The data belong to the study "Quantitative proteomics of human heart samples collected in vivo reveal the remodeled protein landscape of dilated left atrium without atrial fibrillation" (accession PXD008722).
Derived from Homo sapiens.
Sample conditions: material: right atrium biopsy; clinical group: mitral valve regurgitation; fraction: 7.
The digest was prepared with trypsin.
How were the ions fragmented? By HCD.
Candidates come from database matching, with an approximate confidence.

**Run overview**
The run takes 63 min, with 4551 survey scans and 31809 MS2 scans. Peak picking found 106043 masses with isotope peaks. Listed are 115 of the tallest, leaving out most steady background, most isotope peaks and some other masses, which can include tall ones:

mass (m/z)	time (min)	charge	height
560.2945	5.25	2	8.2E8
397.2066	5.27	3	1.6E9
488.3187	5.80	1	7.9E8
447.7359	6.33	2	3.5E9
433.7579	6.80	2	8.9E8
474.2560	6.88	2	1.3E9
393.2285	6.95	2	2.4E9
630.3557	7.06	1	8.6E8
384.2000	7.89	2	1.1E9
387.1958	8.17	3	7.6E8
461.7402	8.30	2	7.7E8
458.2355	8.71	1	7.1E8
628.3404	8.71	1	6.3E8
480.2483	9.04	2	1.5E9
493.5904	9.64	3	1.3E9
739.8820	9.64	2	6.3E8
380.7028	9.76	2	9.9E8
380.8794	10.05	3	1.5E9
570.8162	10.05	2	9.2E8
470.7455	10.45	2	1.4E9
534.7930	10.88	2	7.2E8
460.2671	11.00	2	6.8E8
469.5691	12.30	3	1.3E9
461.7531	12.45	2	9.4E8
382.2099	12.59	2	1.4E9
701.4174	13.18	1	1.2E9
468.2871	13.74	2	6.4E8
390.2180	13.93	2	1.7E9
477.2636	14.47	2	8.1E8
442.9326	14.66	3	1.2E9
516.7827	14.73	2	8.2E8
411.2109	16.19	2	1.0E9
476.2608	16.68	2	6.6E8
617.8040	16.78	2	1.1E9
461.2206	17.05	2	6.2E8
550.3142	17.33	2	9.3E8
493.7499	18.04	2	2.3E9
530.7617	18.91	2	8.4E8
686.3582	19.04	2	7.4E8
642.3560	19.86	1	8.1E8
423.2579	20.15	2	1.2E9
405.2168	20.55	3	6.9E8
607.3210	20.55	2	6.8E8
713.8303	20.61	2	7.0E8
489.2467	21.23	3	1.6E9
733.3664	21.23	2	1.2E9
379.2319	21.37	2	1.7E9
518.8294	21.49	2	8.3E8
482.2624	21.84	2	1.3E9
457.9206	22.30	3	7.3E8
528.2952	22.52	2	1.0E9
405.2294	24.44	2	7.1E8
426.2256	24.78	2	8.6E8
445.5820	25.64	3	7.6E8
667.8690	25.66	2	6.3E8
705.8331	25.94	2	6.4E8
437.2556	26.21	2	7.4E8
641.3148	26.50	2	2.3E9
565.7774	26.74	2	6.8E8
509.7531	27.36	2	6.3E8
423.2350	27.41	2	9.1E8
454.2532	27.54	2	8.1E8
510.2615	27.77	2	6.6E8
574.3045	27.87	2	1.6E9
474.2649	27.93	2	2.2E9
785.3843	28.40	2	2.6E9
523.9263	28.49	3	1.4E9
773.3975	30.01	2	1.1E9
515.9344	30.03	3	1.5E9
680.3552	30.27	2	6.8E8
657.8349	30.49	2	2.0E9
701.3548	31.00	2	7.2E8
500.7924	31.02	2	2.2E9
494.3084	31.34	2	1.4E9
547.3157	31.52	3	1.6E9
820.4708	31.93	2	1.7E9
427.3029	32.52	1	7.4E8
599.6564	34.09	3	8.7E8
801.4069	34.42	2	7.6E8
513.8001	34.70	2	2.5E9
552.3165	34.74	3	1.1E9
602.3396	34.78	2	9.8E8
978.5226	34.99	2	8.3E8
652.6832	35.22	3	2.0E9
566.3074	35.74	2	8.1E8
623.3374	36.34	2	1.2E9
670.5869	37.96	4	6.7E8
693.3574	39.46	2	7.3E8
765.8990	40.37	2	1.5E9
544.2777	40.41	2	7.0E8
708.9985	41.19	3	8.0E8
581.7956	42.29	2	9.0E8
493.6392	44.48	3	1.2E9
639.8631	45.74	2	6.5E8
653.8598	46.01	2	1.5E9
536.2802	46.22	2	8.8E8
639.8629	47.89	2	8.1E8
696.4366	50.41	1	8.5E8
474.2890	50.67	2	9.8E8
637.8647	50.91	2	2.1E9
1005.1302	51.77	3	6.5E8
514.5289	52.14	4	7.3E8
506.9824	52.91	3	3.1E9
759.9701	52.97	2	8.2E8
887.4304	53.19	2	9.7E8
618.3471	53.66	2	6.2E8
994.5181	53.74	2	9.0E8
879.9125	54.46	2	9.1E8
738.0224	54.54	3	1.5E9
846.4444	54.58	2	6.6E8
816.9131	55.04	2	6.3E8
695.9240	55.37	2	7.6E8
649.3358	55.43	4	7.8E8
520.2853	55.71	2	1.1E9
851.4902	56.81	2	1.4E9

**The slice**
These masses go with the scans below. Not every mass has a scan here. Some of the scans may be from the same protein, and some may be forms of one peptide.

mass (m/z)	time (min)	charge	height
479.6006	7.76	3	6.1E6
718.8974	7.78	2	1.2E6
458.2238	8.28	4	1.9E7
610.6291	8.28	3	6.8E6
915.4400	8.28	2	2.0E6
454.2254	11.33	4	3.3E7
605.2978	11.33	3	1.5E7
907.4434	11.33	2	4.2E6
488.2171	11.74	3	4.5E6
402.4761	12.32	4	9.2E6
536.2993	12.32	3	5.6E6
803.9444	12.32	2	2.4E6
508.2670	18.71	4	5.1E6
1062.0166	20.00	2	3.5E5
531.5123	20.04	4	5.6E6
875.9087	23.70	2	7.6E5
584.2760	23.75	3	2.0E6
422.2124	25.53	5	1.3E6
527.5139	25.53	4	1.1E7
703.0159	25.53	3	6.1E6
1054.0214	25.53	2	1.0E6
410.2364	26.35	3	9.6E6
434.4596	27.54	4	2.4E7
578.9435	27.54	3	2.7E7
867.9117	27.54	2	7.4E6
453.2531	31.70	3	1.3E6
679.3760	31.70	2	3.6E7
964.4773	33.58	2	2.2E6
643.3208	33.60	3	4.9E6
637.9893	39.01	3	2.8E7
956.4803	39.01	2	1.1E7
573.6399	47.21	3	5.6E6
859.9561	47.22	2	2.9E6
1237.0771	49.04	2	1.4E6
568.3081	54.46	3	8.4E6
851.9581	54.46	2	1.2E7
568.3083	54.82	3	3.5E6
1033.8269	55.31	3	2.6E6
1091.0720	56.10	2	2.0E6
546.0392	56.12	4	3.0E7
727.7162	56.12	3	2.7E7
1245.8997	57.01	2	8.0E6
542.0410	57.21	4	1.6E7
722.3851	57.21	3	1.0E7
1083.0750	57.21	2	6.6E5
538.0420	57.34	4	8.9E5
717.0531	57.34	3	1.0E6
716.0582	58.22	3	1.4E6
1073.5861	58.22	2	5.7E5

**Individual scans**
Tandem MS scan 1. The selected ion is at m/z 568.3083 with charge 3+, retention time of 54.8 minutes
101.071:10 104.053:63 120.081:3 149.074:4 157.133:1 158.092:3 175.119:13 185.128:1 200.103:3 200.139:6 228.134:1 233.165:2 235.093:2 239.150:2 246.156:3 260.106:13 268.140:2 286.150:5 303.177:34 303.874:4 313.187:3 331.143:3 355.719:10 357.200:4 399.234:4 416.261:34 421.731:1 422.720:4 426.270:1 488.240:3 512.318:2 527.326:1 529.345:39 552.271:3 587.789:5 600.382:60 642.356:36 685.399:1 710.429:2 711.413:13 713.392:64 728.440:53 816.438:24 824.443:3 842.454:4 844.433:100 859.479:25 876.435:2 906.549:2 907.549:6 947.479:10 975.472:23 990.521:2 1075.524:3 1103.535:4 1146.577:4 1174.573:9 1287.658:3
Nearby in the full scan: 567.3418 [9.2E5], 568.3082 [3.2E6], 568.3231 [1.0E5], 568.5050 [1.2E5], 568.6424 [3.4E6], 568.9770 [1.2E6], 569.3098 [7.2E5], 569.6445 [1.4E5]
Assignment: VRISADAMMQALLGAR
Chance of being right: 99%
From: Troponin I, cardiac muscle (TNNI3, P19429)
Ions assigned: 101.071: imm Q | 104.053: imm M | 120.081: b2-NH3++ | 157.133: internal AL-CO | 158.092: y1-NH3 | 175.119: y1 | 185.128: internal AL | 200.103: internal QA | 239.150: b2-NH3 | 246.156: y2 | 260.106: internal MQ | 286.150: y3-NH3 | 303.177: y3 | 313.187: internal QAL | 331.143: internal MQA | 357.200: b7++ | 399.234: y4-NH3 | 416.261: y4 | 421.731: y8-NH3++ | 422.720: b8++ | 426.270: internal QALL | 488.240: b9++ | 512.318: y5-NH3 | 527.326: b5 | 529.345: y5 | 552.271: b10++ | 587.789: b11++ | 600.382: y6 | 642.356: b6 | 685.399: a7 | 711.413: y7-NH3 | 713.392: b7 | 728.440: y7 | 816.438: a8 | 842.454: y8-NH3 | 844.433: b8 | 859.479: y8 | 947.479: a9 | 975.472: b9 | 990.521: y9 | 1103.535: b10 | 1146.577: a11 | 1174.573: b11 | 1287.658: b12

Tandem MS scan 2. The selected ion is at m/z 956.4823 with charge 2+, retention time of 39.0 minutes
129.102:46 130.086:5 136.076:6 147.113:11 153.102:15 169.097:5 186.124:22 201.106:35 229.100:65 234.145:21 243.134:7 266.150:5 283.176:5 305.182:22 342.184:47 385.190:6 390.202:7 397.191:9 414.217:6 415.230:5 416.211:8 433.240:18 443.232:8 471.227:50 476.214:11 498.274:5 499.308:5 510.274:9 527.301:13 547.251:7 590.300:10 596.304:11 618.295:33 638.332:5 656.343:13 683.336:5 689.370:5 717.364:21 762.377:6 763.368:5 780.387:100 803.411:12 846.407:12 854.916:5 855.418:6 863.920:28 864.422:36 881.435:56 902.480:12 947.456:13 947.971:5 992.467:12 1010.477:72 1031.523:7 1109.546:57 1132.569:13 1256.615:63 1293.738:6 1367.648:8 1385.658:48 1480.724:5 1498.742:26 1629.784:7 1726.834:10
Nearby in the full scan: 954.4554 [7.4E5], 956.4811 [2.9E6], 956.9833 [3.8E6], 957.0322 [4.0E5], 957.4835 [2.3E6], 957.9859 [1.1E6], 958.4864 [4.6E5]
Assignment: GKPMLEFVETPSYQASK
Chance of being right: 99%
From: Nebulette (NEBL, O76041)
Ions assigned: 129.102: y1-H2O | 130.086: y1-NH3 | 136.076: imm Y | 147.113: y1 | 169.097: b2-NH3 | 186.124: b2 | 201.106: internal PM-CO | 229.100: internal PM | 234.145: y2 | 243.134: internal LE | 266.150: b3-NH3 | 283.176: b3 | 305.182: y3 | 342.184: internal PML | 390.202: internal LEF | 397.191: b4-NH3 | 414.217: b4 | 415.230: y4-H2O | 416.211: y4-NH3 | 433.240: y4 | 443.232: b8-NH3++ | 471.227: internal PMLE | 476.214: internal PSYQ | 499.308: a5 | 510.274: b5-NH3 | 527.301: b5 | 547.251: internal PSYQA | 596.304: y5 | 618.295: internal PMLEF | 638.332: b6-H2O | 656.343: b6 | 683.336: y6 | 717.364: internal PMLEFV | 762.377: y7-H2O | 763.368: y7-NH3 | 780.387: y7 | 803.411: b7 | 854.916: y15-H2O++ | 855.418: y15-H2O++ isotope | 863.920: y15++ | 864.422: y15++ isotope | 881.435: y8 | 902.480: b8 | 947.971: precursor-NH3++ | 992.467: y9-H2O | 1010.477: y9 | 1031.523: b9 | 1109.546: y10 | 1132.569: b10 | 1256.615: y11 | 1367.648: y12-H2O | 1385.658: y12 | 1480.724: y13-H2O | 1498.742: y13 | 1629.784: y14 | 1726.834: y15

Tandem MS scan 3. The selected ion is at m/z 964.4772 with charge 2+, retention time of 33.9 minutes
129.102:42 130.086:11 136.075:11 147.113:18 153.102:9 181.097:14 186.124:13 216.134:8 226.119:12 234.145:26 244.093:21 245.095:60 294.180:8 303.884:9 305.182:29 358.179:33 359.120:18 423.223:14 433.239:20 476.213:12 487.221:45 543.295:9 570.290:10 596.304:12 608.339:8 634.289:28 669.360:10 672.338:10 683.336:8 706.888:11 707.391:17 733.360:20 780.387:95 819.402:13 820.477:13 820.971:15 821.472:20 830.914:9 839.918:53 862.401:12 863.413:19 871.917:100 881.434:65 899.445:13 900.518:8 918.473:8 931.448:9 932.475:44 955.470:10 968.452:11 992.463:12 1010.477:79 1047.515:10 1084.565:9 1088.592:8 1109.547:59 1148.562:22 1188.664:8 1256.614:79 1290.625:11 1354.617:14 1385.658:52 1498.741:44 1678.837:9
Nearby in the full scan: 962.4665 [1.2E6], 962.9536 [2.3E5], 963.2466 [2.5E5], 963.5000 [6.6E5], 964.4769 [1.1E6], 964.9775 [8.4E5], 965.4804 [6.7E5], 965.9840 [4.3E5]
Compared with scan 2, the neutral mass is about 15.99 Da heavier. Shared peaks include that scan's y6, y7, y8, y9, y10, y11, y12 and y13. Shifted by that mass: that scan's b5 to 543.295, b6 to 672.338, b7 to 819.402, b8 to 918.473, b9 to 1047.515.
Assignment: GKPM[Oxidation]LEFVETPSYQASK
Chance of being right: 99%
From: Nebulette (NEBL, O76041)
Ions assigned: 129.102: y1-H2O | 130.086: y1-NH3 | 136.075: imm Y | 147.113: y1 | 186.124: b2 | 216.134: y2-H2O | 234.145: y2 | 245.095: internal PM[Oxidation] | 305.182: y3 | 358.179: internal PM[Oxidation]L | 433.239: y4 | 476.213: internal PSYQ | 487.221: internal PM[Oxidation]LE | 543.295: b5 | 596.304: y5 | 608.339: b6-CH4SO | 634.289: internal PM[Oxidation]LEF | 672.338: b6 | 683.336: y6 | 733.360: internal PM[Oxidation]LEFV | 780.387: y7 | 819.402: b7 | 839.918: y15-CH4SO++ | 871.917: y15++ | 881.434: y8 | 918.473: b8 | 932.475: precursor-CH4SO++ | 955.470: precursor-H2O++ | 992.463: y9-H2O | 1010.477: y9 | 1047.515: b9 | 1084.565: b10-CH4SO | 1109.547: y10 | 1148.562: b10 | 1256.614: y11 | 1385.658: y12 | 1498.741: y13 | 1678.837: y15-CH4SO

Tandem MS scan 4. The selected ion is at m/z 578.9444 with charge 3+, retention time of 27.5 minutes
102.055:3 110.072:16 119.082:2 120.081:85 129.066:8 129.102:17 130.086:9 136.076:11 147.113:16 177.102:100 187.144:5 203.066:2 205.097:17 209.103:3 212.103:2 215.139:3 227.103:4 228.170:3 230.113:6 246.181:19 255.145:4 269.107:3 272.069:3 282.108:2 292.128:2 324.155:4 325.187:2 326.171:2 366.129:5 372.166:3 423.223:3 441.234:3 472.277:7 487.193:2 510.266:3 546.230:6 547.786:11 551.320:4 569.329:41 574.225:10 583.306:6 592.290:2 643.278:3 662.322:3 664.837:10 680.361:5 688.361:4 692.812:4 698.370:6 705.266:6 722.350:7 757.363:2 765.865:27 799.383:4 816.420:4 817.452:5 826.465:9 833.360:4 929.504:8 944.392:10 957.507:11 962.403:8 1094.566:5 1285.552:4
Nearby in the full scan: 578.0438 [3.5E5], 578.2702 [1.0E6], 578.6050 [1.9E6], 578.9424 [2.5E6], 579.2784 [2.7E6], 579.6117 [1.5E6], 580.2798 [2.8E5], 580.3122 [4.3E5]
Assignment: GFSDYAHMKEPPEVK
Chance of being right: 99%
From: Nebulette (NEBL, O76041)
Ions assigned: 102.055: imm E | 110.072: imm H | 120.081: imm F | 129.102: y1-H2O | 130.086: y1-NH3 | 136.076: imm Y | 147.113: y1 | 177.102: a2 | 203.066: internal SD | 205.097: b2 | 209.103: internal AH | 227.103: internal EP | 228.170: y2-H2O | 246.181: y2 | 269.107: internal HM | 292.128: b3 | 324.155: internal EPP | 326.171: internal PEV | 366.129: internal SDY | 372.166: internal YAH | 423.223: internal PPEV | 472.277: y4 | 487.193: internal DYAH | 547.786: y9++ | 551.320: y5-H2O | 569.329: y5 | 583.306: y10++ | 664.837: y11++ | 680.361: y6-H2O | 698.370: y6 | 722.350: y12++ | 765.865: y13++ | 826.465: y7 | 957.507: y8 | 1094.566: y9

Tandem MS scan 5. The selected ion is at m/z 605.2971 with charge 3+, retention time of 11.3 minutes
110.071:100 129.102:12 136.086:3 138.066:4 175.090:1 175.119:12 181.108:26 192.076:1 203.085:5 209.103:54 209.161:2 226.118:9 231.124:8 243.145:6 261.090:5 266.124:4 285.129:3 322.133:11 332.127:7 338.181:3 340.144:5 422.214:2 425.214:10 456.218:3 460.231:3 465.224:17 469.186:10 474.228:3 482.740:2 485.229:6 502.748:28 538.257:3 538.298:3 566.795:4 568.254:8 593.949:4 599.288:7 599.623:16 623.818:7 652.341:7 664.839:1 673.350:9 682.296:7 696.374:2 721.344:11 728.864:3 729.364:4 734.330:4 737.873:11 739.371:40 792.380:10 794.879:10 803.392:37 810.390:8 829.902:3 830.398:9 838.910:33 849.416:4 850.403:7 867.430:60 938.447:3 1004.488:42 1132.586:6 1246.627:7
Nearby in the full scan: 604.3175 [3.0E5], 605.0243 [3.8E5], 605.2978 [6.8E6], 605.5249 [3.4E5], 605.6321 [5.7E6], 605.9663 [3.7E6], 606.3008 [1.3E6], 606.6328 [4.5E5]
Assignment: HAMEVNKHQSNISYR
Chance of being right: 99%
From: Nebulette (NEBL, O76041)
Ions assigned: 110.071: imm H | 175.090: internal AM-CO | 175.119: y1 | 181.108: a2 | 203.085: internal AM | 209.103: b2 | 243.145: internal NK | 261.090: internal ME | 266.124: internal HQ | 322.133: b3-H2O | 332.127: internal AME | 338.181: y2 | 340.144: b3 | 425.214: y3 | 465.224: b8-H2O++ | 469.186: b4 | 474.228: b8++ | 502.748: y8++ | 538.257: b9++ | 538.298: y4 | 566.795: y9++ | 568.254: b5 | 599.288: precursor-H2O+++ | 599.623: precursor-NH3+++ | 623.818: y10++ | 652.341: y5 | 664.839: y11-NH3++ | 673.350: y11++ | 682.296: b6 | 728.864: y12-H2O++ | 729.364: y12-NH3++ | 737.873: y12++ | 739.371: y6 | 792.380: b7-H2O | 794.879: y13-NH3++ | 803.392: y13++ | 810.390: b7 | 829.902: y14-H2O++ | 830.398: y14-NH3++ | 838.910: y14++ | 849.416: y7-H2O | 850.403: y7-NH3 | 867.430: y7 | 1004.488: y8 | 1132.586: y9 | 1246.627: y10

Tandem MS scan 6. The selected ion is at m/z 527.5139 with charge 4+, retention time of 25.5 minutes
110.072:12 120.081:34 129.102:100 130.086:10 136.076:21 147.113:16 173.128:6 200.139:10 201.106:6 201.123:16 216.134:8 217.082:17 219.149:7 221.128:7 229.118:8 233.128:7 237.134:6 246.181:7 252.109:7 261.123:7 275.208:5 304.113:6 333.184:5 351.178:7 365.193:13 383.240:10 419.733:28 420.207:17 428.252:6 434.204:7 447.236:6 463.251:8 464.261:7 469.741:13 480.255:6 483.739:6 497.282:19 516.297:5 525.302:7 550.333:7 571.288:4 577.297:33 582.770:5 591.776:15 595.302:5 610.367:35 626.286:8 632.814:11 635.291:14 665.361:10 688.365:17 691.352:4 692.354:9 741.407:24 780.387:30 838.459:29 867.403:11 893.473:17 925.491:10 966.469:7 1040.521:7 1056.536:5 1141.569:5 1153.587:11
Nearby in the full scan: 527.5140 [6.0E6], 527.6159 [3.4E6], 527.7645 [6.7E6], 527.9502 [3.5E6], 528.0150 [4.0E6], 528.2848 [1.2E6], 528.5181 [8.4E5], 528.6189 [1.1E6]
Assignment: SKDKC[Carbamidomethyl]TFVTDSPMLNHVK
Chance of being right: 99%
From: Nebulette (NEBL, O76041)
Ions assigned: 110.072: imm H | 120.081: imm F | 129.102: y1-H2O | 130.086: y1-NH3 | 147.113: y1 | 173.128: internal VT-CO | 201.123: internal VT | 216.134: b2 | 217.082: internal TD | 221.128: b4-H2O++ | 237.134: internal HV | 246.181: y2 | 252.109: internal NH | 304.113: internal TDS | 351.178: internal NHV | 365.193: internal LNH | 383.240: y3 | 419.733: y7++ | 434.204: b7++ | 463.251: y8++ | 464.261: internal LNHV | 480.255: y4-NH3 | 483.739: b8++ | 497.282: y4 | 571.288: y10++ | 582.770: b10-H2O++ | 591.776: b10++ | 610.367: y5 | 626.286: b11-H2O++ | 635.291: b11++ | 692.354: internal PMLNHV | 741.407: y6 | 838.459: y7 | 867.403: b7 | 925.491: y8 | 966.469: b8 | 1040.521: y9 | 1141.569: y10

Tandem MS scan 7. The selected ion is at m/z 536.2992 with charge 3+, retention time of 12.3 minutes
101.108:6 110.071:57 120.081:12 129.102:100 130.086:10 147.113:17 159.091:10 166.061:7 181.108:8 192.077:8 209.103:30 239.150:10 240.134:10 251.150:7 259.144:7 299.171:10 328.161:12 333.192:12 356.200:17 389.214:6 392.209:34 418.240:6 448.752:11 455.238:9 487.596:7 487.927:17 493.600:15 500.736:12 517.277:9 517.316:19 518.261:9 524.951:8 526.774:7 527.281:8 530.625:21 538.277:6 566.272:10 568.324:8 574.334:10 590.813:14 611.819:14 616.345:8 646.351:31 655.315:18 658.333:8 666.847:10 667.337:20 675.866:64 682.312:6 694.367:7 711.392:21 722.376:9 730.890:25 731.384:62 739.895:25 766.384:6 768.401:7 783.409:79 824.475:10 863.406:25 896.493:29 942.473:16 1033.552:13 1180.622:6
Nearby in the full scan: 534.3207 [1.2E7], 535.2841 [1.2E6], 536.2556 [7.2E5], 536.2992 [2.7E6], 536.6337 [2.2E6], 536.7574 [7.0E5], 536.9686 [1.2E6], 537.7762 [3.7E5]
Assignment: KQGIFHIHEVRDK
Chance of being right: 99%
From: Acyl-coenzyme A thioesterase 9, mitochondrial (ACOT9, Q9Y305)
Ions assigned: 101.108: a1 | 110.071: imm H | 120.081: b2-H2O++ | 129.102: y1-H2O | 130.086: y1-NH3 | 147.113: y1 | 239.150: b2-H2O | 240.134: b2-NH3 | 251.150: internal HI | 299.171: internal QGI | 356.200: b6++ | 392.209: y6++ | 418.240: y3 | 448.752: y7++ | 455.238: internal GIFH | 493.600: y12+++ | 517.277: y8++ | 530.625: precursor-NH3+++ | 574.334: b5 | 590.813: y9++ | 646.351: y5 | 675.866: y11++ | 694.367: b6-NH3 | 711.392: b6 | 722.376: b12-NH3++ | 730.890: b12++ | 731.384: y12-NH3++ | 739.895: y12++ | 766.384: y6-NH3 | 783.409: y6 | 824.475: b7 | 896.493: y7 | 1033.552: y8 | 1180.622: y9

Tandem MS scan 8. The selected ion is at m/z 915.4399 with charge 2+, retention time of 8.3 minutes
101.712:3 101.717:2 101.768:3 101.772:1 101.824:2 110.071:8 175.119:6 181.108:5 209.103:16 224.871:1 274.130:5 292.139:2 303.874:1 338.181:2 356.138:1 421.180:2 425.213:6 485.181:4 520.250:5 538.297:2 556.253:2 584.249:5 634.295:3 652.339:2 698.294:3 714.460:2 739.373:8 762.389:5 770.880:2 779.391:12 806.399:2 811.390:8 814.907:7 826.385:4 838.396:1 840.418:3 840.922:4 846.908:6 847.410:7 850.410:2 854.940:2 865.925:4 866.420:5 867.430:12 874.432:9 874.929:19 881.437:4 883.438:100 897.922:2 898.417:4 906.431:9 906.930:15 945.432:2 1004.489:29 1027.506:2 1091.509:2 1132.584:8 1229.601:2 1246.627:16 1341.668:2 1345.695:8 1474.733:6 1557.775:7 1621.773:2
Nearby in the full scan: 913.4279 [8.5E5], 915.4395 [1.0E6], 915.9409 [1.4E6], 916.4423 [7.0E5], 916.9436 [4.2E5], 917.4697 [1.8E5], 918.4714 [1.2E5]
Against scan 5, the neutral mass is about 16.00 Da heavier. Shared peaks include scan 5's y3, y4, y5, y6, y7, y8, y9 and y10. Shifted by that mass: scan 5's b3 to 356.138, b4 to 485.181, b5 to 584.249, b6 to 698.294, b7 to 826.385.
Assignment: HAM[Oxidation]EVNKHQSNISYR
Chance of being right: 99%
From: Nebulette (NEBL, O76041)
Ions assigned: 110.071: imm H | 175.119: y1 | 181.108: a2 | 209.103: b2 | 292.139: b3-CH4SO | 338.181: y2 | 356.138: b3 | 421.180: b4-CH4SO | 425.213: y3 | 485.181: b4 | 520.250: b5-CH4SO | 538.297: y4 | 556.253: a5 | 584.249: b5 | 634.295: b6-CH4SO | 652.339: y5 | 698.294: b6 | 739.373: y6 | 762.389: b7-CH4SO | 779.391: y13-CH4SO++ | 811.390: y13++ | 814.907: y14-CH4SO++ | 826.385: b7 | 838.396: y14-NH3++ | 846.908: y14++ | 847.410: y14++ isotope | 850.410: y7-NH3 | 867.430: y7 | 883.438: precursor-CH4SO++ | 906.431: precursor-H2O++ | 906.930: precursor-NH3++ | 945.432: b8-H2O | 1004.489: y8 | 1027.506: b9-CH4SO | 1091.509: b9 | 1132.584: y9 | 1229.601: y10-NH3 | 1246.627: y10 | 1341.668: b12-CH4SO | 1345.695: y11 | 1474.733: y12 | 1557.775: y13-CH4SO | 1621.773: y13

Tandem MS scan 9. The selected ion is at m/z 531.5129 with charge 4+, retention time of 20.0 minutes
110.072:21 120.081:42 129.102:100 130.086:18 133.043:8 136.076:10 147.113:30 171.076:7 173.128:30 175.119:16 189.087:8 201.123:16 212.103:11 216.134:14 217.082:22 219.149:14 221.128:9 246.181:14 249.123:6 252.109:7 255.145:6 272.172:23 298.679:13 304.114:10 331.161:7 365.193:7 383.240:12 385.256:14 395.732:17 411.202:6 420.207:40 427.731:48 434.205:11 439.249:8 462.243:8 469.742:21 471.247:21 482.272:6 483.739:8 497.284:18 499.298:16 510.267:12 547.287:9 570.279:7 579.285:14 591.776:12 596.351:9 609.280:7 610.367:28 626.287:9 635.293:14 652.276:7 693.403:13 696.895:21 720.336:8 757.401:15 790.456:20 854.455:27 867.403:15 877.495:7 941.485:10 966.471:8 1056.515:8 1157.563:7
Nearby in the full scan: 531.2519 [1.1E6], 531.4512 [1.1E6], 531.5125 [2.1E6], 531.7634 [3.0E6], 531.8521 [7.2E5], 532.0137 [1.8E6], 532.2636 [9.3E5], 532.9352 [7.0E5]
Compared with scan 6, this peptide measures about 16.00 Da heavier. Recurring here: that scan's b8++, b10++, b11++, y1, y2, y3, y4 and y5. Shifted by that mass, divided by the ion's charge: that scan's y6 to 757.401, y7 to 854.455, y7++ to 427.731, y8 to 941.485, y8++ to 471.247.
Assignment: SKDKC[Carbamidomethyl]TFVTDSPM[Oxidation]LNHVK
Chance of being right: 99%
From: Nebulette (NEBL, O76041)
Ions assigned: 110.072: imm H | 120.081: imm F | 129.102: y1-H2O | 130.086: y1-NH3 | 133.043: imm C(cam) | 147.113: y1 | 173.128: internal VT-CO | 189.087: internal TD-CO | 201.123: internal VT | 216.134: b2 | 217.082: internal TD | 221.128: b4-H2O++ | 246.181: y2 | 249.123: internal TF | 252.109: internal NH | 304.114: internal TDS | 331.161: b3 | 365.193: internal LNH | 383.240: y3 | 395.732: y7-CH4SO++ | 427.731: y7++ | 434.205: b7++ | 439.249: y8-CH4SO++ | 462.243: y8-H2O++ | 471.247: y8++ | 483.739: b8++ | 497.284: y4 | 547.287: y10-CH4SO++ | 570.279: y10-H2O++ | 579.285: y10++ | 591.776: b10++ | 609.280: internal PM[Oxidation]LNH | 610.367: y5 | 626.287: b11-H2O++ | 635.293: b11++ | 693.403: y6-CH4SO | 720.336: b6 | 757.401: y6 | 790.456: y7-CH4SO | 854.455: y7 | 867.403: b7 | 941.485: y8 | 966.471: b8 | 1056.515: y9 | 1157.563: y10

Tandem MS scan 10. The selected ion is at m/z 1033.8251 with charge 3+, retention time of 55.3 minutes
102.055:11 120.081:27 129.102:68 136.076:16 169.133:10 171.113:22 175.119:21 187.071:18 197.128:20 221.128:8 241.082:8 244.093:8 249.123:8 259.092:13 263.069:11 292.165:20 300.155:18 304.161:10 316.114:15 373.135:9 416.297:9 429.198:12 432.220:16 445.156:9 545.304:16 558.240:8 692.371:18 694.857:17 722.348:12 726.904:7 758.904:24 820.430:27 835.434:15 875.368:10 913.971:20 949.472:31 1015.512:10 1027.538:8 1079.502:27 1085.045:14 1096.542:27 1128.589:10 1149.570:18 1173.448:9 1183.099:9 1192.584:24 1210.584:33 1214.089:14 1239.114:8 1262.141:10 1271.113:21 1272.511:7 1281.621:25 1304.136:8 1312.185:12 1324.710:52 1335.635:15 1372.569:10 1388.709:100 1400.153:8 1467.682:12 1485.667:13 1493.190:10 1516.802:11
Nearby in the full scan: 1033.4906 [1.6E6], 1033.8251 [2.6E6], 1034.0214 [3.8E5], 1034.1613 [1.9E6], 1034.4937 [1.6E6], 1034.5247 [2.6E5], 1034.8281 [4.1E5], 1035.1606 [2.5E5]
Assignment: IGEEENEEDQVFYKPVIEDLSM[Oxidation]ELAR isolated at M+1
Chance of being right: 99%
From: Nebulette (NEBL, O76041)
Ions assigned: 102.055: imm E | 120.081: imm F | 136.076: imm Y | 169.133: internal PV-CO | 171.113: b2 | 175.119: y1 | 187.071: internal GE | 197.128: internal PV | 241.082: internal EE-H2O | 244.093: internal EN | 259.092: internal EE | 292.165: internal YK | 300.155: b3 | 316.114: internal GEE | 373.135: internal EEN | 429.198: b4 | 445.156: internal GEEE | 558.240: b5 | 694.857: y12++ | 722.348: y6 | 726.904: y13-CH4SO++ | 758.904: y13++ | 835.434: y7 | 913.971: y15++ | 1015.512: y9-CH4SO | 1027.538: y17++ | 1079.502: y9 | 1085.045: y18++ | 1128.589: y10-CH4SO | 1149.570: y19++ | 1173.448: b10 | 1192.584: y10 | 1214.089: y20++ | 1239.114: y21-CH4SO++ | 1271.113: y21++ | 1272.511: b11 | 1324.710: y12-CH4SO | 1335.635: y22++ | 1388.709: y12 | 1400.153: y23++ | 1493.190: y25++ | 1516.802: y13

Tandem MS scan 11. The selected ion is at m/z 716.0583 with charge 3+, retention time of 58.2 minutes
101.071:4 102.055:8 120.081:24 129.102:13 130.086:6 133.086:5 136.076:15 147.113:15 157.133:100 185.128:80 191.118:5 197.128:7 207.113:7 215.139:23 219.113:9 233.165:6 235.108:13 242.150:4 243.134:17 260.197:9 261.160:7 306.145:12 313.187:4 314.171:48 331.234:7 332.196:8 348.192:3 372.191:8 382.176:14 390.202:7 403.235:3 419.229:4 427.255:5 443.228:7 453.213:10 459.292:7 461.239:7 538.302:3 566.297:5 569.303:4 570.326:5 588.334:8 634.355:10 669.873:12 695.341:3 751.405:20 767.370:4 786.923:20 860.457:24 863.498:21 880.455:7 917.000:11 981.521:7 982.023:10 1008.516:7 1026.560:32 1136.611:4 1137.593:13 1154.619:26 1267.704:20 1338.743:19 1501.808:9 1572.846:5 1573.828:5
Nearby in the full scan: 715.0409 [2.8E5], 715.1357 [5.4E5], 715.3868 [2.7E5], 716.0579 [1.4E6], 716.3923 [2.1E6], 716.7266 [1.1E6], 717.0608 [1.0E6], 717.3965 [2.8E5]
Assignment: ALEIFAYALQYFKEQALK
Chance of being right: 99%
From: Heat shock 70 kDa protein 12A (HSPA12A, O43301)
Ions assigned: 101.071: imm Q | 102.055: imm E | 120.081: imm F | 129.102: y1-H2O | 130.086: y1-NH3 | 136.076: imm Y | 147.113: y1 | 157.133: a2 | 185.128: b2 | 191.118: internal FA-CO | 207.113: internal AY-CO | 215.139: internal LE-CO | 219.113: internal FA | 233.165: internal IF-CO | 235.108: internal AY | 242.150: internal LQ | 243.134: internal LE | 260.197: y2 | 261.160: internal IF | 306.145: internal AYA | 313.187: internal ALQ | 314.171: b3 | 331.234: y3 | 332.196: internal IFA | 348.192: internal YAL | 372.191: internal EIF-H2O | 382.176: internal FAY | 390.202: internal EIF | 419.229: internal AYAL | 427.255: b4 | 453.213: internal FAYA | 459.292: y4 | 461.239: internal EIFA | 569.303: y9-NH3++ | 570.326: y5-H2O | 588.334: y5 | 634.355: y10++ | 669.873: y11++ | 751.405: y12++ | 786.923: y13++ | 860.457: y14++ | 863.498: y7 | 917.000: y15++ | 981.521: y16++ | 982.023: y16++ isotope | 1026.560: y8 | 1136.611: y9-H2O | 1137.593: y9-NH3 | 1154.619: y9 | 1267.704: y10 | 1338.743: y11 | 1501.808: y12 | 1572.846: y13

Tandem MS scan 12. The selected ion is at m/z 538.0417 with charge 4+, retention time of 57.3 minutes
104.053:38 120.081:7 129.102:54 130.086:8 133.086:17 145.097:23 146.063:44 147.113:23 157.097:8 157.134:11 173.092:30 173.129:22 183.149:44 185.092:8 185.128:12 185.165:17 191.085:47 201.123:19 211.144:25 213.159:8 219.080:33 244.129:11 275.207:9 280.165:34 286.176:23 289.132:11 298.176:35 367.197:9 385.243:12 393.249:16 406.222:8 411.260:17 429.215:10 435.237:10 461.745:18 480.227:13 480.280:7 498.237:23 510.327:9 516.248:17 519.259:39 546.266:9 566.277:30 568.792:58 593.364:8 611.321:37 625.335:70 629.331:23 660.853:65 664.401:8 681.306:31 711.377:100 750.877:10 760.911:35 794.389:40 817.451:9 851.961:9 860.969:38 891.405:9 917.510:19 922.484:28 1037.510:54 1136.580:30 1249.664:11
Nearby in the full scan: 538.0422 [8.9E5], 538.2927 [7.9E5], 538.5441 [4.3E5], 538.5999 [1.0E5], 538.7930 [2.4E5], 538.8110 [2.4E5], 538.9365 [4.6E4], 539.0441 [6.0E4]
Assignment: MSPLSIVTALVDKIDMC[Carbamidomethyl]KK
Chance of being right: 99%
From: Acyl-coenzyme A thioesterase 9, mitochondrial (ACOT9, Q9Y305)
Ions assigned: 104.053: imm M | 129.102: y1-H2O | 130.086: y1-NH3 | 145.097: internal TA-CO | 147.113: y1 | 157.097: internal SP-CO | 157.134: internal AL-CO | 173.092: internal TA | 173.129: internal LS-CO | 183.149: internal PL-CO | 185.092: internal SP | 185.128: internal AL | 185.165: internal IV-CO | 191.085: a2 | 201.123: internal LS | 211.144: internal PL | 213.159: internal IV | 219.080: b2 | 244.129: internal DK | 275.207: y2 | 280.165: internal SPL-H2O | 286.176: internal TAL | 289.132: internal C[Carbamidomethyl]K | 298.176: internal SPL | 385.243: internal IVTA | 411.260: internal PLSI | 429.215: b4 | 435.237: y3 | 461.745: y7++ | 498.237: b5-H2O | 510.327: internal PLSIV | 516.248: b5 | 519.259: y8++ | 566.277: y4 | 568.792: y9++ | 611.321: b6-H2O | 625.335: y10++ | 629.331: b6 | 660.853: y11++ | 681.306: y5 | 711.377: y12++ | 760.911: y13++ | 794.389: y6 | 817.451: y14++ | 851.961: y15-H2O++ | 860.969: y15++ | 917.510: y16++ | 922.484: y7 | 1037.510: y8 | 1136.580: y9 | 1249.664: y10

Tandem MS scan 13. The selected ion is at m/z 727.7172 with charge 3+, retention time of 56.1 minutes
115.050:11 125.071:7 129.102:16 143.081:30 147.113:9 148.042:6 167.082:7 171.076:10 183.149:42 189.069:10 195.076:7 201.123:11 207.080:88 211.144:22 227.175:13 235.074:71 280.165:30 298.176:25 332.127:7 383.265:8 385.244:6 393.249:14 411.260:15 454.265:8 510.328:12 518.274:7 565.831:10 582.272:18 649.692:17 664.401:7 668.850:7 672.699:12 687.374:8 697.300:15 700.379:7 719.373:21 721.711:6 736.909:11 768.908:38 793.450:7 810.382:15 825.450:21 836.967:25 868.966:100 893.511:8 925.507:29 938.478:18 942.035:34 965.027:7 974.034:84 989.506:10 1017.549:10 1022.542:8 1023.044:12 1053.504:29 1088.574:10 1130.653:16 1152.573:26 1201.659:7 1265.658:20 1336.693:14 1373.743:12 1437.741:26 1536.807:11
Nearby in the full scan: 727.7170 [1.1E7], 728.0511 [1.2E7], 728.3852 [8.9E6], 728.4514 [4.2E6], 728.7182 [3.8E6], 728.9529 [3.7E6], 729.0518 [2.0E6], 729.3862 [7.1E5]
Assignment: M[Oxidation]SPLSIVTALVDKIDM[Oxidation]C[Carbamidomethyl]KK
Chance of being right: 99%
From: Acyl-coenzyme A thioesterase 9, mitochondrial (ACOT9, Q9Y305)
Ions assigned: 129.102: y1-H2O | 147.113: y1 | 171.076: b2-CH4SO | 183.149: internal PL-CO | 201.123: internal LS | 207.080: a2 | 211.144: internal PL | 235.074: b2 | 280.165: internal SPL-H2O | 298.176: internal SPL | 332.127: b3 | 385.244: internal IVTA | 411.260: internal PLSI | 510.328: internal PLSIV | 518.274: y4-CH4SO | 582.272: y4 | 649.692: y17+++ | 668.850: y11++ | 687.374: y12-CH4SO++ | 697.300: y5 | 719.373: y12++ | 721.711: precursor-H2O+++ | 736.909: y13-CH4SO++ | 768.908: y13++ | 793.450: y14-CH4SO++ | 810.382: y6 | 825.450: y14++ | 836.967: y15-CH4SO++ | 868.966: y15++ | 893.511: y16-CH4SO++ | 925.507: y16++ | 938.478: y7 | 942.035: y17-CH4SO++ | 965.027: y17-H2O++ | 974.034: y17++ | 989.506: y8-CH4SO | 1017.549: y18++ | 1053.504: y8 | 1088.574: y9-CH4SO | 1152.573: y9 | 1201.659: y10-CH4SO | 1265.658: y10 | 1336.693: y11 | 1373.743: y12-CH4SO | 1437.741: y12 | 1536.807: y13

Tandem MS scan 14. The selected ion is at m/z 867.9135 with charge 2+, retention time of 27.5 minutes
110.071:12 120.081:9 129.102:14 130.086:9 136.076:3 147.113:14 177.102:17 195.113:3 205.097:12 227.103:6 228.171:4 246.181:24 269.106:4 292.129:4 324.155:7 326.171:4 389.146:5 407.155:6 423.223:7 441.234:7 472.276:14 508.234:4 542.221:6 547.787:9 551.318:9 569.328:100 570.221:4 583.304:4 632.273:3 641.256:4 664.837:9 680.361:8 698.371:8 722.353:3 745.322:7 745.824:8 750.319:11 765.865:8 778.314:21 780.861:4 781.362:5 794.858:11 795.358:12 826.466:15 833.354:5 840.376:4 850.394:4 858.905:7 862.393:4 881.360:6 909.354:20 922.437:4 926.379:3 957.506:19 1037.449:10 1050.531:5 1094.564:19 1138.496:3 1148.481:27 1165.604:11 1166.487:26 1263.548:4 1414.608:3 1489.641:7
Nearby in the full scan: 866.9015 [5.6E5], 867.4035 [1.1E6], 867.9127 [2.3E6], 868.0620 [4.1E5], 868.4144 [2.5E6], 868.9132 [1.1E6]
Same neutral mass as scan 4, in a different charge state and at about the same time. The peaks in common include scan 4's y7, y8, y9, y9++, y10++, y11++, y12++ and y13++.
Assignment: GFSDYAHMKEPPEVK
Chance of being right: 99%
From: Nebulette (NEBL, O76041)
Ions assigned: 110.071: imm H | 120.081: imm F | 129.102: y1-H2O | 130.086: y1-NH3 | 136.076: imm Y | 147.113: y1 | 177.102: a2 | 195.113: internal PP | 205.097: b2 | 227.103: internal EP | 228.171: y2-H2O | 246.181: y2 | 269.106: internal HM | 292.129: b3 | 324.155: internal EPP | 326.171: internal PEV | 389.146: b4-H2O | 407.155: b4 | 423.223: internal PPEV | 472.276: y4 | 542.221: a5 | 547.787: y9++ | 551.318: y5-H2O | 569.328: y5 | 570.221: b5 | 583.304: y10++ | 632.273: b11++ | 641.256: b6 | 664.837: y11++ | 680.361: y6-H2O | 698.371: y6 | 722.353: y12++ | 745.322: b13++ | 745.824: b13++ isotope | 750.319: a7 | 765.865: y13++ | 778.314: b7 | 794.858: b14++ | 795.358: b14++ isotope | 826.466: y7 | 858.905: precursor-H2O++ | 881.360: a8 | 909.354: b8 | 957.506: y8 | 1037.449: b9 | 1094.564: y9 | 1138.496: a10 | 1148.481: b10-H2O | 1165.604: y10 | 1166.487: b10 | 1263.548: b11 | 1489.641: b13

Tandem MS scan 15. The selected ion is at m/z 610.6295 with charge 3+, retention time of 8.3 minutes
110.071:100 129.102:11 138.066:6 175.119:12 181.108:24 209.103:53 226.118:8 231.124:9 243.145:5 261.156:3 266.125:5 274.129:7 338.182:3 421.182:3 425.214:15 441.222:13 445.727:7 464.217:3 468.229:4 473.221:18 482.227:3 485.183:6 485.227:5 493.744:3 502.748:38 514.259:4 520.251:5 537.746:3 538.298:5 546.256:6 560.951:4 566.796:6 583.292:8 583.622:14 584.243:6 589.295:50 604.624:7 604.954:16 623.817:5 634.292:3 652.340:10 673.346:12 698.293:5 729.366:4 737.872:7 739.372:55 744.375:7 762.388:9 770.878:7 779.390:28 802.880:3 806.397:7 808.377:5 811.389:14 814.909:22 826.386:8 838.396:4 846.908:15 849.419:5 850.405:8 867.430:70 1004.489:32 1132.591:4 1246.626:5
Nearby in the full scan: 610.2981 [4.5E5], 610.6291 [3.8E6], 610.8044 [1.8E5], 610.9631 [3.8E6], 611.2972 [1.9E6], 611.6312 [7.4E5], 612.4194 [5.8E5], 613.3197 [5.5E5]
The same neutral mass as scan 8, in a different charge state and at about the same time. The peaks in common include that scan's y5, y6, y7, y8, y9, y10, y13++ and y14++.
Assignment: HAM[Oxidation]EVNKHQSNISYR
Chance of being right: 99%
From: Nebulette (NEBL, O76041)
Ions assigned: 110.071: imm H | 175.119: y1 | 181.108: a2 | 209.103: b2 | 243.145: internal NK | 266.125: internal HQ | 338.182: y2 | 421.182: b4-CH4SO | 425.214: y3 | 473.221: b8-H2O++ | 482.227: b8++ | 485.183: b4 | 493.744: y8-H2O++ | 502.748: y8++ | 520.251: b5-CH4SO | 537.746: b9-NH3++ | 538.298: y4 | 546.256: b9++ | 566.796: y9++ | 584.243: b5 | 589.295: precursor-CH4SO+++ | 604.624: precursor-H2O+++ | 604.954: precursor-NH3+++ | 623.817: y10++ | 634.292: b6-CH4SO | 652.340: y5 | 673.346: y11++ | 698.293: b6 | 729.366: y12-NH3++ | 737.872: y12++ | 739.372: y6 | 762.388: b7-CH4SO | 779.390: y13-CH4SO++ | 802.880: y13-NH3++ | 808.377: b7-H2O | 811.389: y13++ | 814.909: y14-CH4SO++ | 826.386: b7 | 838.396: y14-NH3++ | 846.908: y14++ | 849.419: y7-H2O | 850.405: y7-NH3 | 867.430: y7 | 1004.489: y8 | 1132.591: y9 | 1246.626: y10

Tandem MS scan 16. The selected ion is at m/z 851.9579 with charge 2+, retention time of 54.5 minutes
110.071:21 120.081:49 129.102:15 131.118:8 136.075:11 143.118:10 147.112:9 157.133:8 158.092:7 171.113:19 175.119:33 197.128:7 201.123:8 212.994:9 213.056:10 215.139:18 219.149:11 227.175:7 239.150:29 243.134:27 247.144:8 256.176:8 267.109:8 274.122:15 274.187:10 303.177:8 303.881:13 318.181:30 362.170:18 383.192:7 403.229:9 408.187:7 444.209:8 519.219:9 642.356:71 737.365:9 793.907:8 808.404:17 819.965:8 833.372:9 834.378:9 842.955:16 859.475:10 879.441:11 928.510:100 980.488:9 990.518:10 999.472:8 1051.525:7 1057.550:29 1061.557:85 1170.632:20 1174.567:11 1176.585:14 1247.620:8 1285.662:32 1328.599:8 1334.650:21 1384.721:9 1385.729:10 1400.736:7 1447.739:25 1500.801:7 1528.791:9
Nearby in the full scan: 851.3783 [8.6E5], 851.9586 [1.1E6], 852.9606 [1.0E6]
The same neutral mass as scan 1, at another charge and at about the same time. Recurring here: that scan's b6, b11, y1, y3, y8 and y9.
Assignment: VRISADAMMQALLGAR
Chance of being right: 99%
From: Troponin I, cardiac muscle (TNNI3, P19429)
Ions assigned: 158.092: y1-NH3 | 175.119: y1 | 239.150: b2-NH3 | 256.176: b2 | 303.177: y3 | 642.356: b6 | 793.907: y15-NH3++ | 842.955: precursor-H2O++ | 859.475: y8 | 990.518: y9 | 1061.557: y10 | 1174.567: b11 | 1176.585: y11 | 1247.620: y12 | 1334.650: y13 | 1400.736: b13 | 1447.739: y14 | 1500.801: a15 | 1528.791: b15
Probable second peptide in the scan: AVFVDLEPTVIDEVR/2 at m/z 851.46, with 171.113: b2 | 274.187: y2 | 318.181: b3 | 403.229: y3 | 928.510: y8 | 1057.550: y9 | 1170.632: y10 | 1285.662: y11 | 1384.721: y12

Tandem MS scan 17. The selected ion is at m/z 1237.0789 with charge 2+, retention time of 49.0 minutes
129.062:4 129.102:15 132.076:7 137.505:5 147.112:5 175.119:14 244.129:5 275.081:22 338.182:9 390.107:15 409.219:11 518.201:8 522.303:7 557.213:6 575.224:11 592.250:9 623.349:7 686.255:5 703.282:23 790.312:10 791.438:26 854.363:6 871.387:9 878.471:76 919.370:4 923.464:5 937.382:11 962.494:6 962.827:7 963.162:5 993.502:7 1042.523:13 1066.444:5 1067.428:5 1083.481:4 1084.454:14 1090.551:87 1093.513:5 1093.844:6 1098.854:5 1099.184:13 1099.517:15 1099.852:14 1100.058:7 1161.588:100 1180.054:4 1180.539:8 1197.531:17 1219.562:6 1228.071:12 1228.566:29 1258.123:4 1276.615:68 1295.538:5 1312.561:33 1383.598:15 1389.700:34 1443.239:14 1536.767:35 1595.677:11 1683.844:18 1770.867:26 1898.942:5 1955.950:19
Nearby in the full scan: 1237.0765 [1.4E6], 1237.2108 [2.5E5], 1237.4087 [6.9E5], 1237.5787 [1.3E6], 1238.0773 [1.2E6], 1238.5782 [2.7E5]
Assignment: NC[Carbamidomethyl]DKGQSFFIDAPDSPATLAYR
Chance of being right: 99%
From: Cytosolic Fe-S cluster assembly factor NUBP1 (NUBP1, P53384)
Ions assigned: 175.119: y1 | 244.129: internal DK | 275.081: b2 | 338.182: y2 | 390.107: b3 | 409.219: y3 | 518.201: b4 | 522.303: y4 | 557.213: b5-H2O | 575.224: b5 | 623.349: y5 | 686.255: b6-NH3 | 703.282: b6 | 790.312: b7 | 791.438: y7 | 878.471: y8 | 919.370: b8-H2O | 937.382: b8 | 993.502: y9 | 1042.523: y19++ | 1066.444: b9-H2O | 1067.428: b9-NH3 | 1084.454: b9 | 1090.551: y10 | 1161.588: y11 | 1180.054: y21++ | 1197.531: b10 | 1228.071: precursor-H2O++ | 1228.566: precursor-NH3++ | 1276.615: y12 | 1295.538: b11-NH3 | 1312.561: b11 | 1383.598: b12 | 1389.700: y13 | 1536.767: y14 | 1595.677: b14 | 1683.844: y15 | 1770.867: y16 | 1898.942: y17 | 1955.950: y18

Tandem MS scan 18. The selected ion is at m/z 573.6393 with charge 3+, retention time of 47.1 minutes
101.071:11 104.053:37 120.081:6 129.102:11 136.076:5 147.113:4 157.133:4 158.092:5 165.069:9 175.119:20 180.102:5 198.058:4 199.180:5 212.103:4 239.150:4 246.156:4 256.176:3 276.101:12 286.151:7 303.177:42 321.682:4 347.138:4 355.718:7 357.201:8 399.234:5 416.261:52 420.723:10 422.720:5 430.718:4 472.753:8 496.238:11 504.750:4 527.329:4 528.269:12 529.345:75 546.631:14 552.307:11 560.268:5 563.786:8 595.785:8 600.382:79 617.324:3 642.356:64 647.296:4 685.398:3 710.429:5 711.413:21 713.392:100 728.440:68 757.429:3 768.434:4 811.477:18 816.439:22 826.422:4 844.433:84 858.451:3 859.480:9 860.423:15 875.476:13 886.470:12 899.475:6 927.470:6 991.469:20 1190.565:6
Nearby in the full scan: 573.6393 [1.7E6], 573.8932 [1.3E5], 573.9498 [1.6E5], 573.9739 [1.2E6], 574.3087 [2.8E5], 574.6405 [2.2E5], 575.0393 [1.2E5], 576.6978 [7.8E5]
Relative to scan 1, the neutral mass is about 15.99 Da heavier. The peaks in common include that scan's b8++, y1, y2, y3, y4, y5, y6 and y7. Moved by the same mass, divided by the ion's charge: that scan's b9 to 991.469, b9++ to 496.238, b10++ to 560.268, b11 to 1190.565, b11++ to 595.785.
Assignment: VRISADAMM[Oxidation]QALLGAR
Chance of being right: 98%
From: Troponin I, cardiac muscle (TNNI3, P19429)
Ions assigned: 101.071: imm Q | 104.053: imm M | 120.081: b2-NH3++ | 158.092: y1-NH3 | 175.119: y1 | 239.150: b2-NH3 | 246.156: y2 | 256.176: b2 | 276.101: internal M[Oxidation]Q | 286.151: y3-NH3 | 303.177: y3 | 321.682: b6++ | 347.138: internal M[Oxidation]QA | 357.201: b7++ | 399.234: y4-NH3 | 416.261: y4 | 422.720: b8++ | 496.238: b9++ | 527.329: b5 | 529.345: y5 | 552.307: precursor-CH4SO+++ | 560.268: b10++ | 595.785: b11++ | 600.382: y6 | 642.356: b6 | 685.398: a7 | 711.413: y7-NH3 | 713.392: b7 | 728.440: y7 | 811.477: y8-CH4SO | 816.439: a8 | 826.422: b8-H2O | 844.433: b8 | 858.451: y8-NH3 | 875.476: y8 | 927.470: b9-CH4SO | 991.469: b9 | 1190.565: b11

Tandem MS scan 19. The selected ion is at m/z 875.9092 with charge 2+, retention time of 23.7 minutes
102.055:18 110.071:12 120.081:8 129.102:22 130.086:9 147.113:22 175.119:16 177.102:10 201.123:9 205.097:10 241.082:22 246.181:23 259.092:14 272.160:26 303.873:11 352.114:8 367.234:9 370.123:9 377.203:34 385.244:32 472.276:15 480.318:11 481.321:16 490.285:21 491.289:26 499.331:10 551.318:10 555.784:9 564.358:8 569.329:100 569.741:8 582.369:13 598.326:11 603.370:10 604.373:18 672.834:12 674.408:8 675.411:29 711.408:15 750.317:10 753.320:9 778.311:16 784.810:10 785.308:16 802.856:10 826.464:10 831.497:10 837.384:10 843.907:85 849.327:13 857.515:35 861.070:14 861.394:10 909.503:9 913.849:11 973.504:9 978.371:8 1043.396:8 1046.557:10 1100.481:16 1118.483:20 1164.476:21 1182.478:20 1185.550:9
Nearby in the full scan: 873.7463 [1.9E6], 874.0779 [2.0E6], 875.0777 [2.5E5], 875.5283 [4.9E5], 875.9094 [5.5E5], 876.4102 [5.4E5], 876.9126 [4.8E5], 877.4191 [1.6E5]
Compared with scan 14, the neutral mass is about 15.99 Da heavier. Shared peaks include that scan's b2, b7, y1, y2, y4, y5 and y7. Moved by the same mass, divided by the ion's charge: that scan's b10 to 1182.478, b13++ to 753.320, b14++ to 802.856, y8 to 973.504, y9++ to 555.784.
Assignment: GFSDYAHM[Oxidation]KEPPEVK
Chance of being right: 99%
From: Nebulette (NEBL, O76041)
Ions assigned: 102.055: imm E | 110.071: imm H | 120.081: imm F | 129.102: y1-H2O | 130.086: y1-NH3 | 147.113: y1 | 177.102: a2 | 205.097: b2 | 246.181: y2 | 472.276: y4 | 551.318: y5-H2O | 555.784: y9++ | 569.329: y5 | 672.834: y11++ | 750.317: a7 | 753.320: b13++ | 778.311: b7 | 802.856: b14++ | 826.464: y7 | 843.907: precursor-CH4SO++ | 909.503: y8-CH4SO | 973.504: y8 | 1046.557: y9-CH4SO | 1118.483: b10-CH4SO | 1164.476: b10-H2O | 1182.478: b10

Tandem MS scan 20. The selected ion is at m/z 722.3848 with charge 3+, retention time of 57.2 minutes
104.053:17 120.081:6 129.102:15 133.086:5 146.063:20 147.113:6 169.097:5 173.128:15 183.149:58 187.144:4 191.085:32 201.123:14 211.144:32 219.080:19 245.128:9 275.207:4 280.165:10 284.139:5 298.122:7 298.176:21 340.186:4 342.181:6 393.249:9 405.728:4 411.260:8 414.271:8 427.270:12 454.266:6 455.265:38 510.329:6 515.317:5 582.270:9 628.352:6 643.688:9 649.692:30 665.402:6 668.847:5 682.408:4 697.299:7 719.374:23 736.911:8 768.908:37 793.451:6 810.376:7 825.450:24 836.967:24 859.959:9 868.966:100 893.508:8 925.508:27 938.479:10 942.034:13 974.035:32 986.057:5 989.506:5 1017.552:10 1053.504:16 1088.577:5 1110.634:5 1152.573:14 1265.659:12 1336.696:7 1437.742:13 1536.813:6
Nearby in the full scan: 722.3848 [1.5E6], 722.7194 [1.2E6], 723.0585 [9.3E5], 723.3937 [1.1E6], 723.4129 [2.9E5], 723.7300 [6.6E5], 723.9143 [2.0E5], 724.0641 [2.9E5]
Compared with scan 13, this peptide measures about 16.00 Da lighter. Recurring here: scan 13's y13, y13++, y14++, y15++, y16++, y17++, y17+++ and y18++. Shifted by that mass: scan 13's b2 to 219.080.
Assignment: MSPLSIVTALVDKIDM[Oxidation]C[Carbamidomethyl]KK
Chance of being right: 99%
From: Acyl-coenzyme A thioesterase 9, mitochondrial (ACOT9, Q9Y305)
Ions assigned: 104.053: imm M | 129.102: y1-H2O | 147.113: y1 | 173.128: internal LS-CO | 183.149: internal PL-CO | 191.085: a2 | 201.123: internal LS | 211.144: internal PL | 219.080: b2 | 275.207: y2 | 280.165: internal SPL-H2O | 298.122: b3-H2O | 298.176: internal SPL | 411.260: internal PLSI | 510.329: internal PLSIV | 582.270: y4 | 649.692: y17+++ | 668.847: y11++ | 697.299: y5 | 719.374: y12++ | 736.911: y13-CH4SO++ | 768.908: y13++ | 793.451: y14-CH4SO++ | 810.376: y6 | 825.450: y14++ | 836.967: y15-CH4SO++ | 859.959: y15-H2O++ | 868.966: y15++ | 893.508: y16-CH4SO++ | 925.508: y16++ | 938.479: y7 | 942.034: y17-CH4SO++ | 974.035: y17++ | 989.506: y8-CH4SO | 1017.552: y18++ | 1053.504: y8 | 1088.577: y9-CH4SO | 1152.573: y9 | 1265.659: y10 | 1336.696: y11 | 1437.742: y12 | 1536.813: y13

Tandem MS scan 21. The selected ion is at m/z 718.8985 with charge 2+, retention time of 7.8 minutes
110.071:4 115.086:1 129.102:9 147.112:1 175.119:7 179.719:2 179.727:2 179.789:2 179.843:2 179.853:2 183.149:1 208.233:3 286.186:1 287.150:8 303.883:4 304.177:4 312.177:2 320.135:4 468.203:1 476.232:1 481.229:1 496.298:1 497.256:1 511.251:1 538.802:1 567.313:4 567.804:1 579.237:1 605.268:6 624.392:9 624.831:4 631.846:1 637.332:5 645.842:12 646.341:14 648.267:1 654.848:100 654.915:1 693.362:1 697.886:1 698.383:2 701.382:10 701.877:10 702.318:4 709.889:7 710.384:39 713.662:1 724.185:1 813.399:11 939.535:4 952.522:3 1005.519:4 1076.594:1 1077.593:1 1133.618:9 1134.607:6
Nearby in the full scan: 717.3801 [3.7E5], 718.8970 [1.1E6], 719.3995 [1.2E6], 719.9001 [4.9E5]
Assignment: FRGHSVEHALRK
Chance of being right: 99%
From: Heat shock 70 kDa protein 12A (HSPA12A, O43301)
Ions assigned: 110.071: imm H | 129.102: y1-H2O | 147.112: y1 | 286.186: y2-NH3 | 287.150: b2-NH3 | 304.177: b2 | 481.229: b4-NH3 | 511.251: b9++ | 538.802: y9++ | 567.313: y10++ | 624.392: y5 | 637.332: b11-NH3++ | 645.842: b11++ | 646.341: b11++ isotope | 709.889: precursor-H2O++ | 710.384: precursor-NH3++ | 813.399: b7 | 939.535: y8 | 1076.594: y9 | 1077.593: y9 isotope | 1133.618: y10

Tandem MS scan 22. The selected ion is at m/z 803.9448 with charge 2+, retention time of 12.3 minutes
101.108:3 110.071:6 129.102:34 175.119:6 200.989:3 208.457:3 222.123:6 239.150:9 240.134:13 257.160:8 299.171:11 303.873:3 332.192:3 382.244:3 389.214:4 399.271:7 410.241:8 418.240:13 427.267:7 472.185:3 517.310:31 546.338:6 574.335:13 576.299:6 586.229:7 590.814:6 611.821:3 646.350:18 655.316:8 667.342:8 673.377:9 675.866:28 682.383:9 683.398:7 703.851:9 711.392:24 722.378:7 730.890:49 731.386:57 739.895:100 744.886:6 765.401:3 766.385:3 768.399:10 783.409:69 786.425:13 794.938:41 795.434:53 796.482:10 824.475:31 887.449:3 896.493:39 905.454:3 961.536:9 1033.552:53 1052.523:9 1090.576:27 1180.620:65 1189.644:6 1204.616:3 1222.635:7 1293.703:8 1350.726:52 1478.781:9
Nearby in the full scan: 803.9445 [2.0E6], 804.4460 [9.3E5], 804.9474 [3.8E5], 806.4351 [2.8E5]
The same neutral mass as scan 7, at another charge and at about the same time. The peaks in common include that scan's y5, y6, y7, y8, y9, y9++, y11++ and y12++.
Assignment: KQGIFHIHEVRDK
Chance of being right: 99%
From: Acyl-coenzyme A thioesterase 9, mitochondrial (ACOT9, Q9Y305)
Ions assigned: 101.108: a1 | 110.071: imm H | 129.102: y1-H2O | 239.150: b2-H2O | 240.134: b2-NH3 | 257.160: b2 | 299.171: internal QGI | 399.271: a4 | 410.241: b4-NH3 | 418.240: y3 | 427.267: b4 | 517.310: y4 | 546.338: a5 | 574.335: b5 | 590.814: y9++ | 646.350: y5 | 673.377: b11++ | 675.866: y11++ | 683.398: a6 | 711.392: b6 | 722.378: b12-NH3++ | 730.890: b12++ | 731.386: y12-NH3++ | 739.895: y12++ | 765.401: y6-H2O | 766.385: y6-NH3 | 783.409: y6 | 794.938: precursor-H2O++ | 795.434: precursor-NH3++ | 796.482: a7 | 824.475: b7 | 896.493: y7 | 961.536: b8 | 1033.552: y8 | 1090.576: b9 | 1180.620: y9 | 1189.644: b10 | 1293.703: y10 | 1350.726: y11 | 1478.781: y12

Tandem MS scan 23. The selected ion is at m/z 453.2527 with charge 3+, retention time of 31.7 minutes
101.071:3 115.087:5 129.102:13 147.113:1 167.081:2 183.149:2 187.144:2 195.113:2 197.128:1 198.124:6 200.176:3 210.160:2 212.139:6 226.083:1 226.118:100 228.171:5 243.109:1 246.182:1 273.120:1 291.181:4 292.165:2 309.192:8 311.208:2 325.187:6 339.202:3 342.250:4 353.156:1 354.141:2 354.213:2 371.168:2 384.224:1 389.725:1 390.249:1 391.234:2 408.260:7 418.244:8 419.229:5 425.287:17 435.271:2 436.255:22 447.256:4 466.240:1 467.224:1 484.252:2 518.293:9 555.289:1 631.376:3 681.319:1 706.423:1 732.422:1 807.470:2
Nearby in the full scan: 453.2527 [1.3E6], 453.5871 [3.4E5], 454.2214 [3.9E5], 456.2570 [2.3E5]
Assignment: QNQLAATLASNVK
Chance of being right: 90%
From: Nebulette (NEBL, O76041)
Ions assigned: 101.071: a1 | 129.102: y1-H2O | 147.113: y1 | 226.083: b2-NH3 | 228.171: y2-H2O | 243.109: b2 | 246.182: y2 | 353.156: b3-H2O | 354.141: b3-NH3 | 371.168: b3 | 447.256: y4 | 466.240: b4-H2O | 467.224: b4-NH3 | 484.252: b4 | 518.293: y5 | 555.289: b5 | 631.376: y6 | 732.422: y7

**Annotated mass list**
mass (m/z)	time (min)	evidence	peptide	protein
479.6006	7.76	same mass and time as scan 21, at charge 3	FRGHSVEHALRK	HSPA12A
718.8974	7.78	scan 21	FRGHSVEHALRK	HSPA12A
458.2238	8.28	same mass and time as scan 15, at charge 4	HAM[Oxidation]EVNKHQSNISYR	NEBL
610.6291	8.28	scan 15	HAM[Oxidation]EVNKHQSNISYR	NEBL
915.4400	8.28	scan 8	HAM[Oxidation]EVNKHQSNISYR	NEBL
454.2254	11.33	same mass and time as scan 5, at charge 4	HAMEVNKHQSNISYR	NEBL
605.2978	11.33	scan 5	HAMEVNKHQSNISYR	NEBL
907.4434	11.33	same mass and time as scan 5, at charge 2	HAMEVNKHQSNISYR	NEBL
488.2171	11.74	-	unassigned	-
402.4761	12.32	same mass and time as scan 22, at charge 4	KQGIFHIHEVRDK	ACOT9
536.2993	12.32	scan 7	KQGIFHIHEVRDK	ACOT9
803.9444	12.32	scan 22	KQGIFHIHEVRDK	ACOT9
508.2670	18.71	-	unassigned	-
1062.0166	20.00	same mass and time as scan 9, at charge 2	SKDKC[Carbamidomethyl]TFVTDSPM[Oxidation]LNHVK	NEBL
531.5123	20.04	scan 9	SKDKC[Carbamidomethyl]TFVTDSPM[Oxidation]LNHVK	NEBL
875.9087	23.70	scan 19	GFSDYAHM[Oxidation]KEPPEVK	NEBL
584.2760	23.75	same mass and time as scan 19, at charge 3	GFSDYAHM[Oxidation]KEPPEVK	NEBL
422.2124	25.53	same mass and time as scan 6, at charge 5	SKDKC[Carbamidomethyl]TFVTDSPMLNHVK	NEBL
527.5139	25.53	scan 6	SKDKC[Carbamidomethyl]TFVTDSPMLNHVK	NEBL
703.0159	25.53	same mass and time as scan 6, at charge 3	SKDKC[Carbamidomethyl]TFVTDSPMLNHVK	NEBL
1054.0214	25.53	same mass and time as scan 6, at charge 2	SKDKC[Carbamidomethyl]TFVTDSPMLNHVK	NEBL
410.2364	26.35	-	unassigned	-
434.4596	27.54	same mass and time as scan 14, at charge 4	GFSDYAHMKEPPEVK	NEBL
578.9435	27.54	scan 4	GFSDYAHMKEPPEVK	NEBL
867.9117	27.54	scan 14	GFSDYAHMKEPPEVK	NEBL
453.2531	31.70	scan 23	QNQLAATLASNVK	NEBL
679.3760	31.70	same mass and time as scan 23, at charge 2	QNQLAATLASNVK	NEBL
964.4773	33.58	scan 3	GKPM[Oxidation]LEFVETPSYQASK	NEBL
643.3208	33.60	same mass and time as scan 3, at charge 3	GKPM[Oxidation]LEFVETPSYQASK	NEBL
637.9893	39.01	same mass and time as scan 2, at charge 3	GKPMLEFVETPSYQASK	NEBL
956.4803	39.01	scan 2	GKPMLEFVETPSYQASK	NEBL
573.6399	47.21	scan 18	VRISADAMM[Oxidation]QALLGAR	TNNI3
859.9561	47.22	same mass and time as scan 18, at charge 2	VRISADAMM[Oxidation]QALLGAR	TNNI3
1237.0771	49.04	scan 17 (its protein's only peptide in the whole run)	NC[Carbamidomethyl]DKGQSFFIDAPDSPATLAYR	NUBP1 (rests on one peptide)
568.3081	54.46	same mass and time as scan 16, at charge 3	VRISADAMMQALLGAR	TNNI3
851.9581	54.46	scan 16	VRISADAMMQALLGAR	TNNI3
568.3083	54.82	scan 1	VRISADAMMQALLGAR	TNNI3
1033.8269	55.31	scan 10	IGEEENEEDQVFYKPVIEDLSM[Oxidation]ELAR isolated at M+1	NEBL
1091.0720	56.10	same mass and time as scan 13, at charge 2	M[Oxidation]SPLSIVTALVDKIDM[Oxidation]C[Carbamidomethyl]KK	ACOT9
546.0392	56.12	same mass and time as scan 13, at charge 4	M[Oxidation]SPLSIVTALVDKIDM[Oxidation]C[Carbamidomethyl]KK	ACOT9
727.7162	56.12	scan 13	M[Oxidation]SPLSIVTALVDKIDM[Oxidation]C[Carbamidomethyl]KK	ACOT9
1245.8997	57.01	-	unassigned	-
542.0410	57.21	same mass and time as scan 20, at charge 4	MSPLSIVTALVDKIDM[Oxidation]C[Carbamidomethyl]KK	ACOT9
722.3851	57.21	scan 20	MSPLSIVTALVDKIDM[Oxidation]C[Carbamidomethyl]KK	ACOT9
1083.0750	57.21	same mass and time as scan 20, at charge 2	MSPLSIVTALVDKIDM[Oxidation]C[Carbamidomethyl]KK	ACOT9
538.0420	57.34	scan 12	MSPLSIVTALVDKIDMC[Carbamidomethyl]KK	ACOT9
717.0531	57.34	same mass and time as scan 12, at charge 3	MSPLSIVTALVDKIDMC[Carbamidomethyl]KK	ACOT9
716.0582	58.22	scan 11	ALEIFAYALQYFKEQALK	HSPA12A
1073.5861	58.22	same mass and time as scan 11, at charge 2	ALEIFAYALQYFKEQALK	HSPA12A

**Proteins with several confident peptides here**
- Scans 2, 3, 4, 5, 6, 8, 9, 10, 14, 15, 19 and 23: 6 peptides of Nebulette (NEBL, O76041). These scans cover residues 18-43, 61-78, 135-164, 256-268 and 348-364 of its 1014 residues.
- Scans 7, 12, 13, 20 and 22: 2 peptides of Acyl-coenzyme A thioesterase 9, mitochondrial (ACOT9, Q9Y305). These scans cover residues 31-43 and 139-157 of its 439 residues.
- Scans 11 and 21: 2 peptides of Heat shock 70 kDa protein 12A (HSPA12A, O43301). These scans cover residues 165-182 and 416-427 of its 675 residues.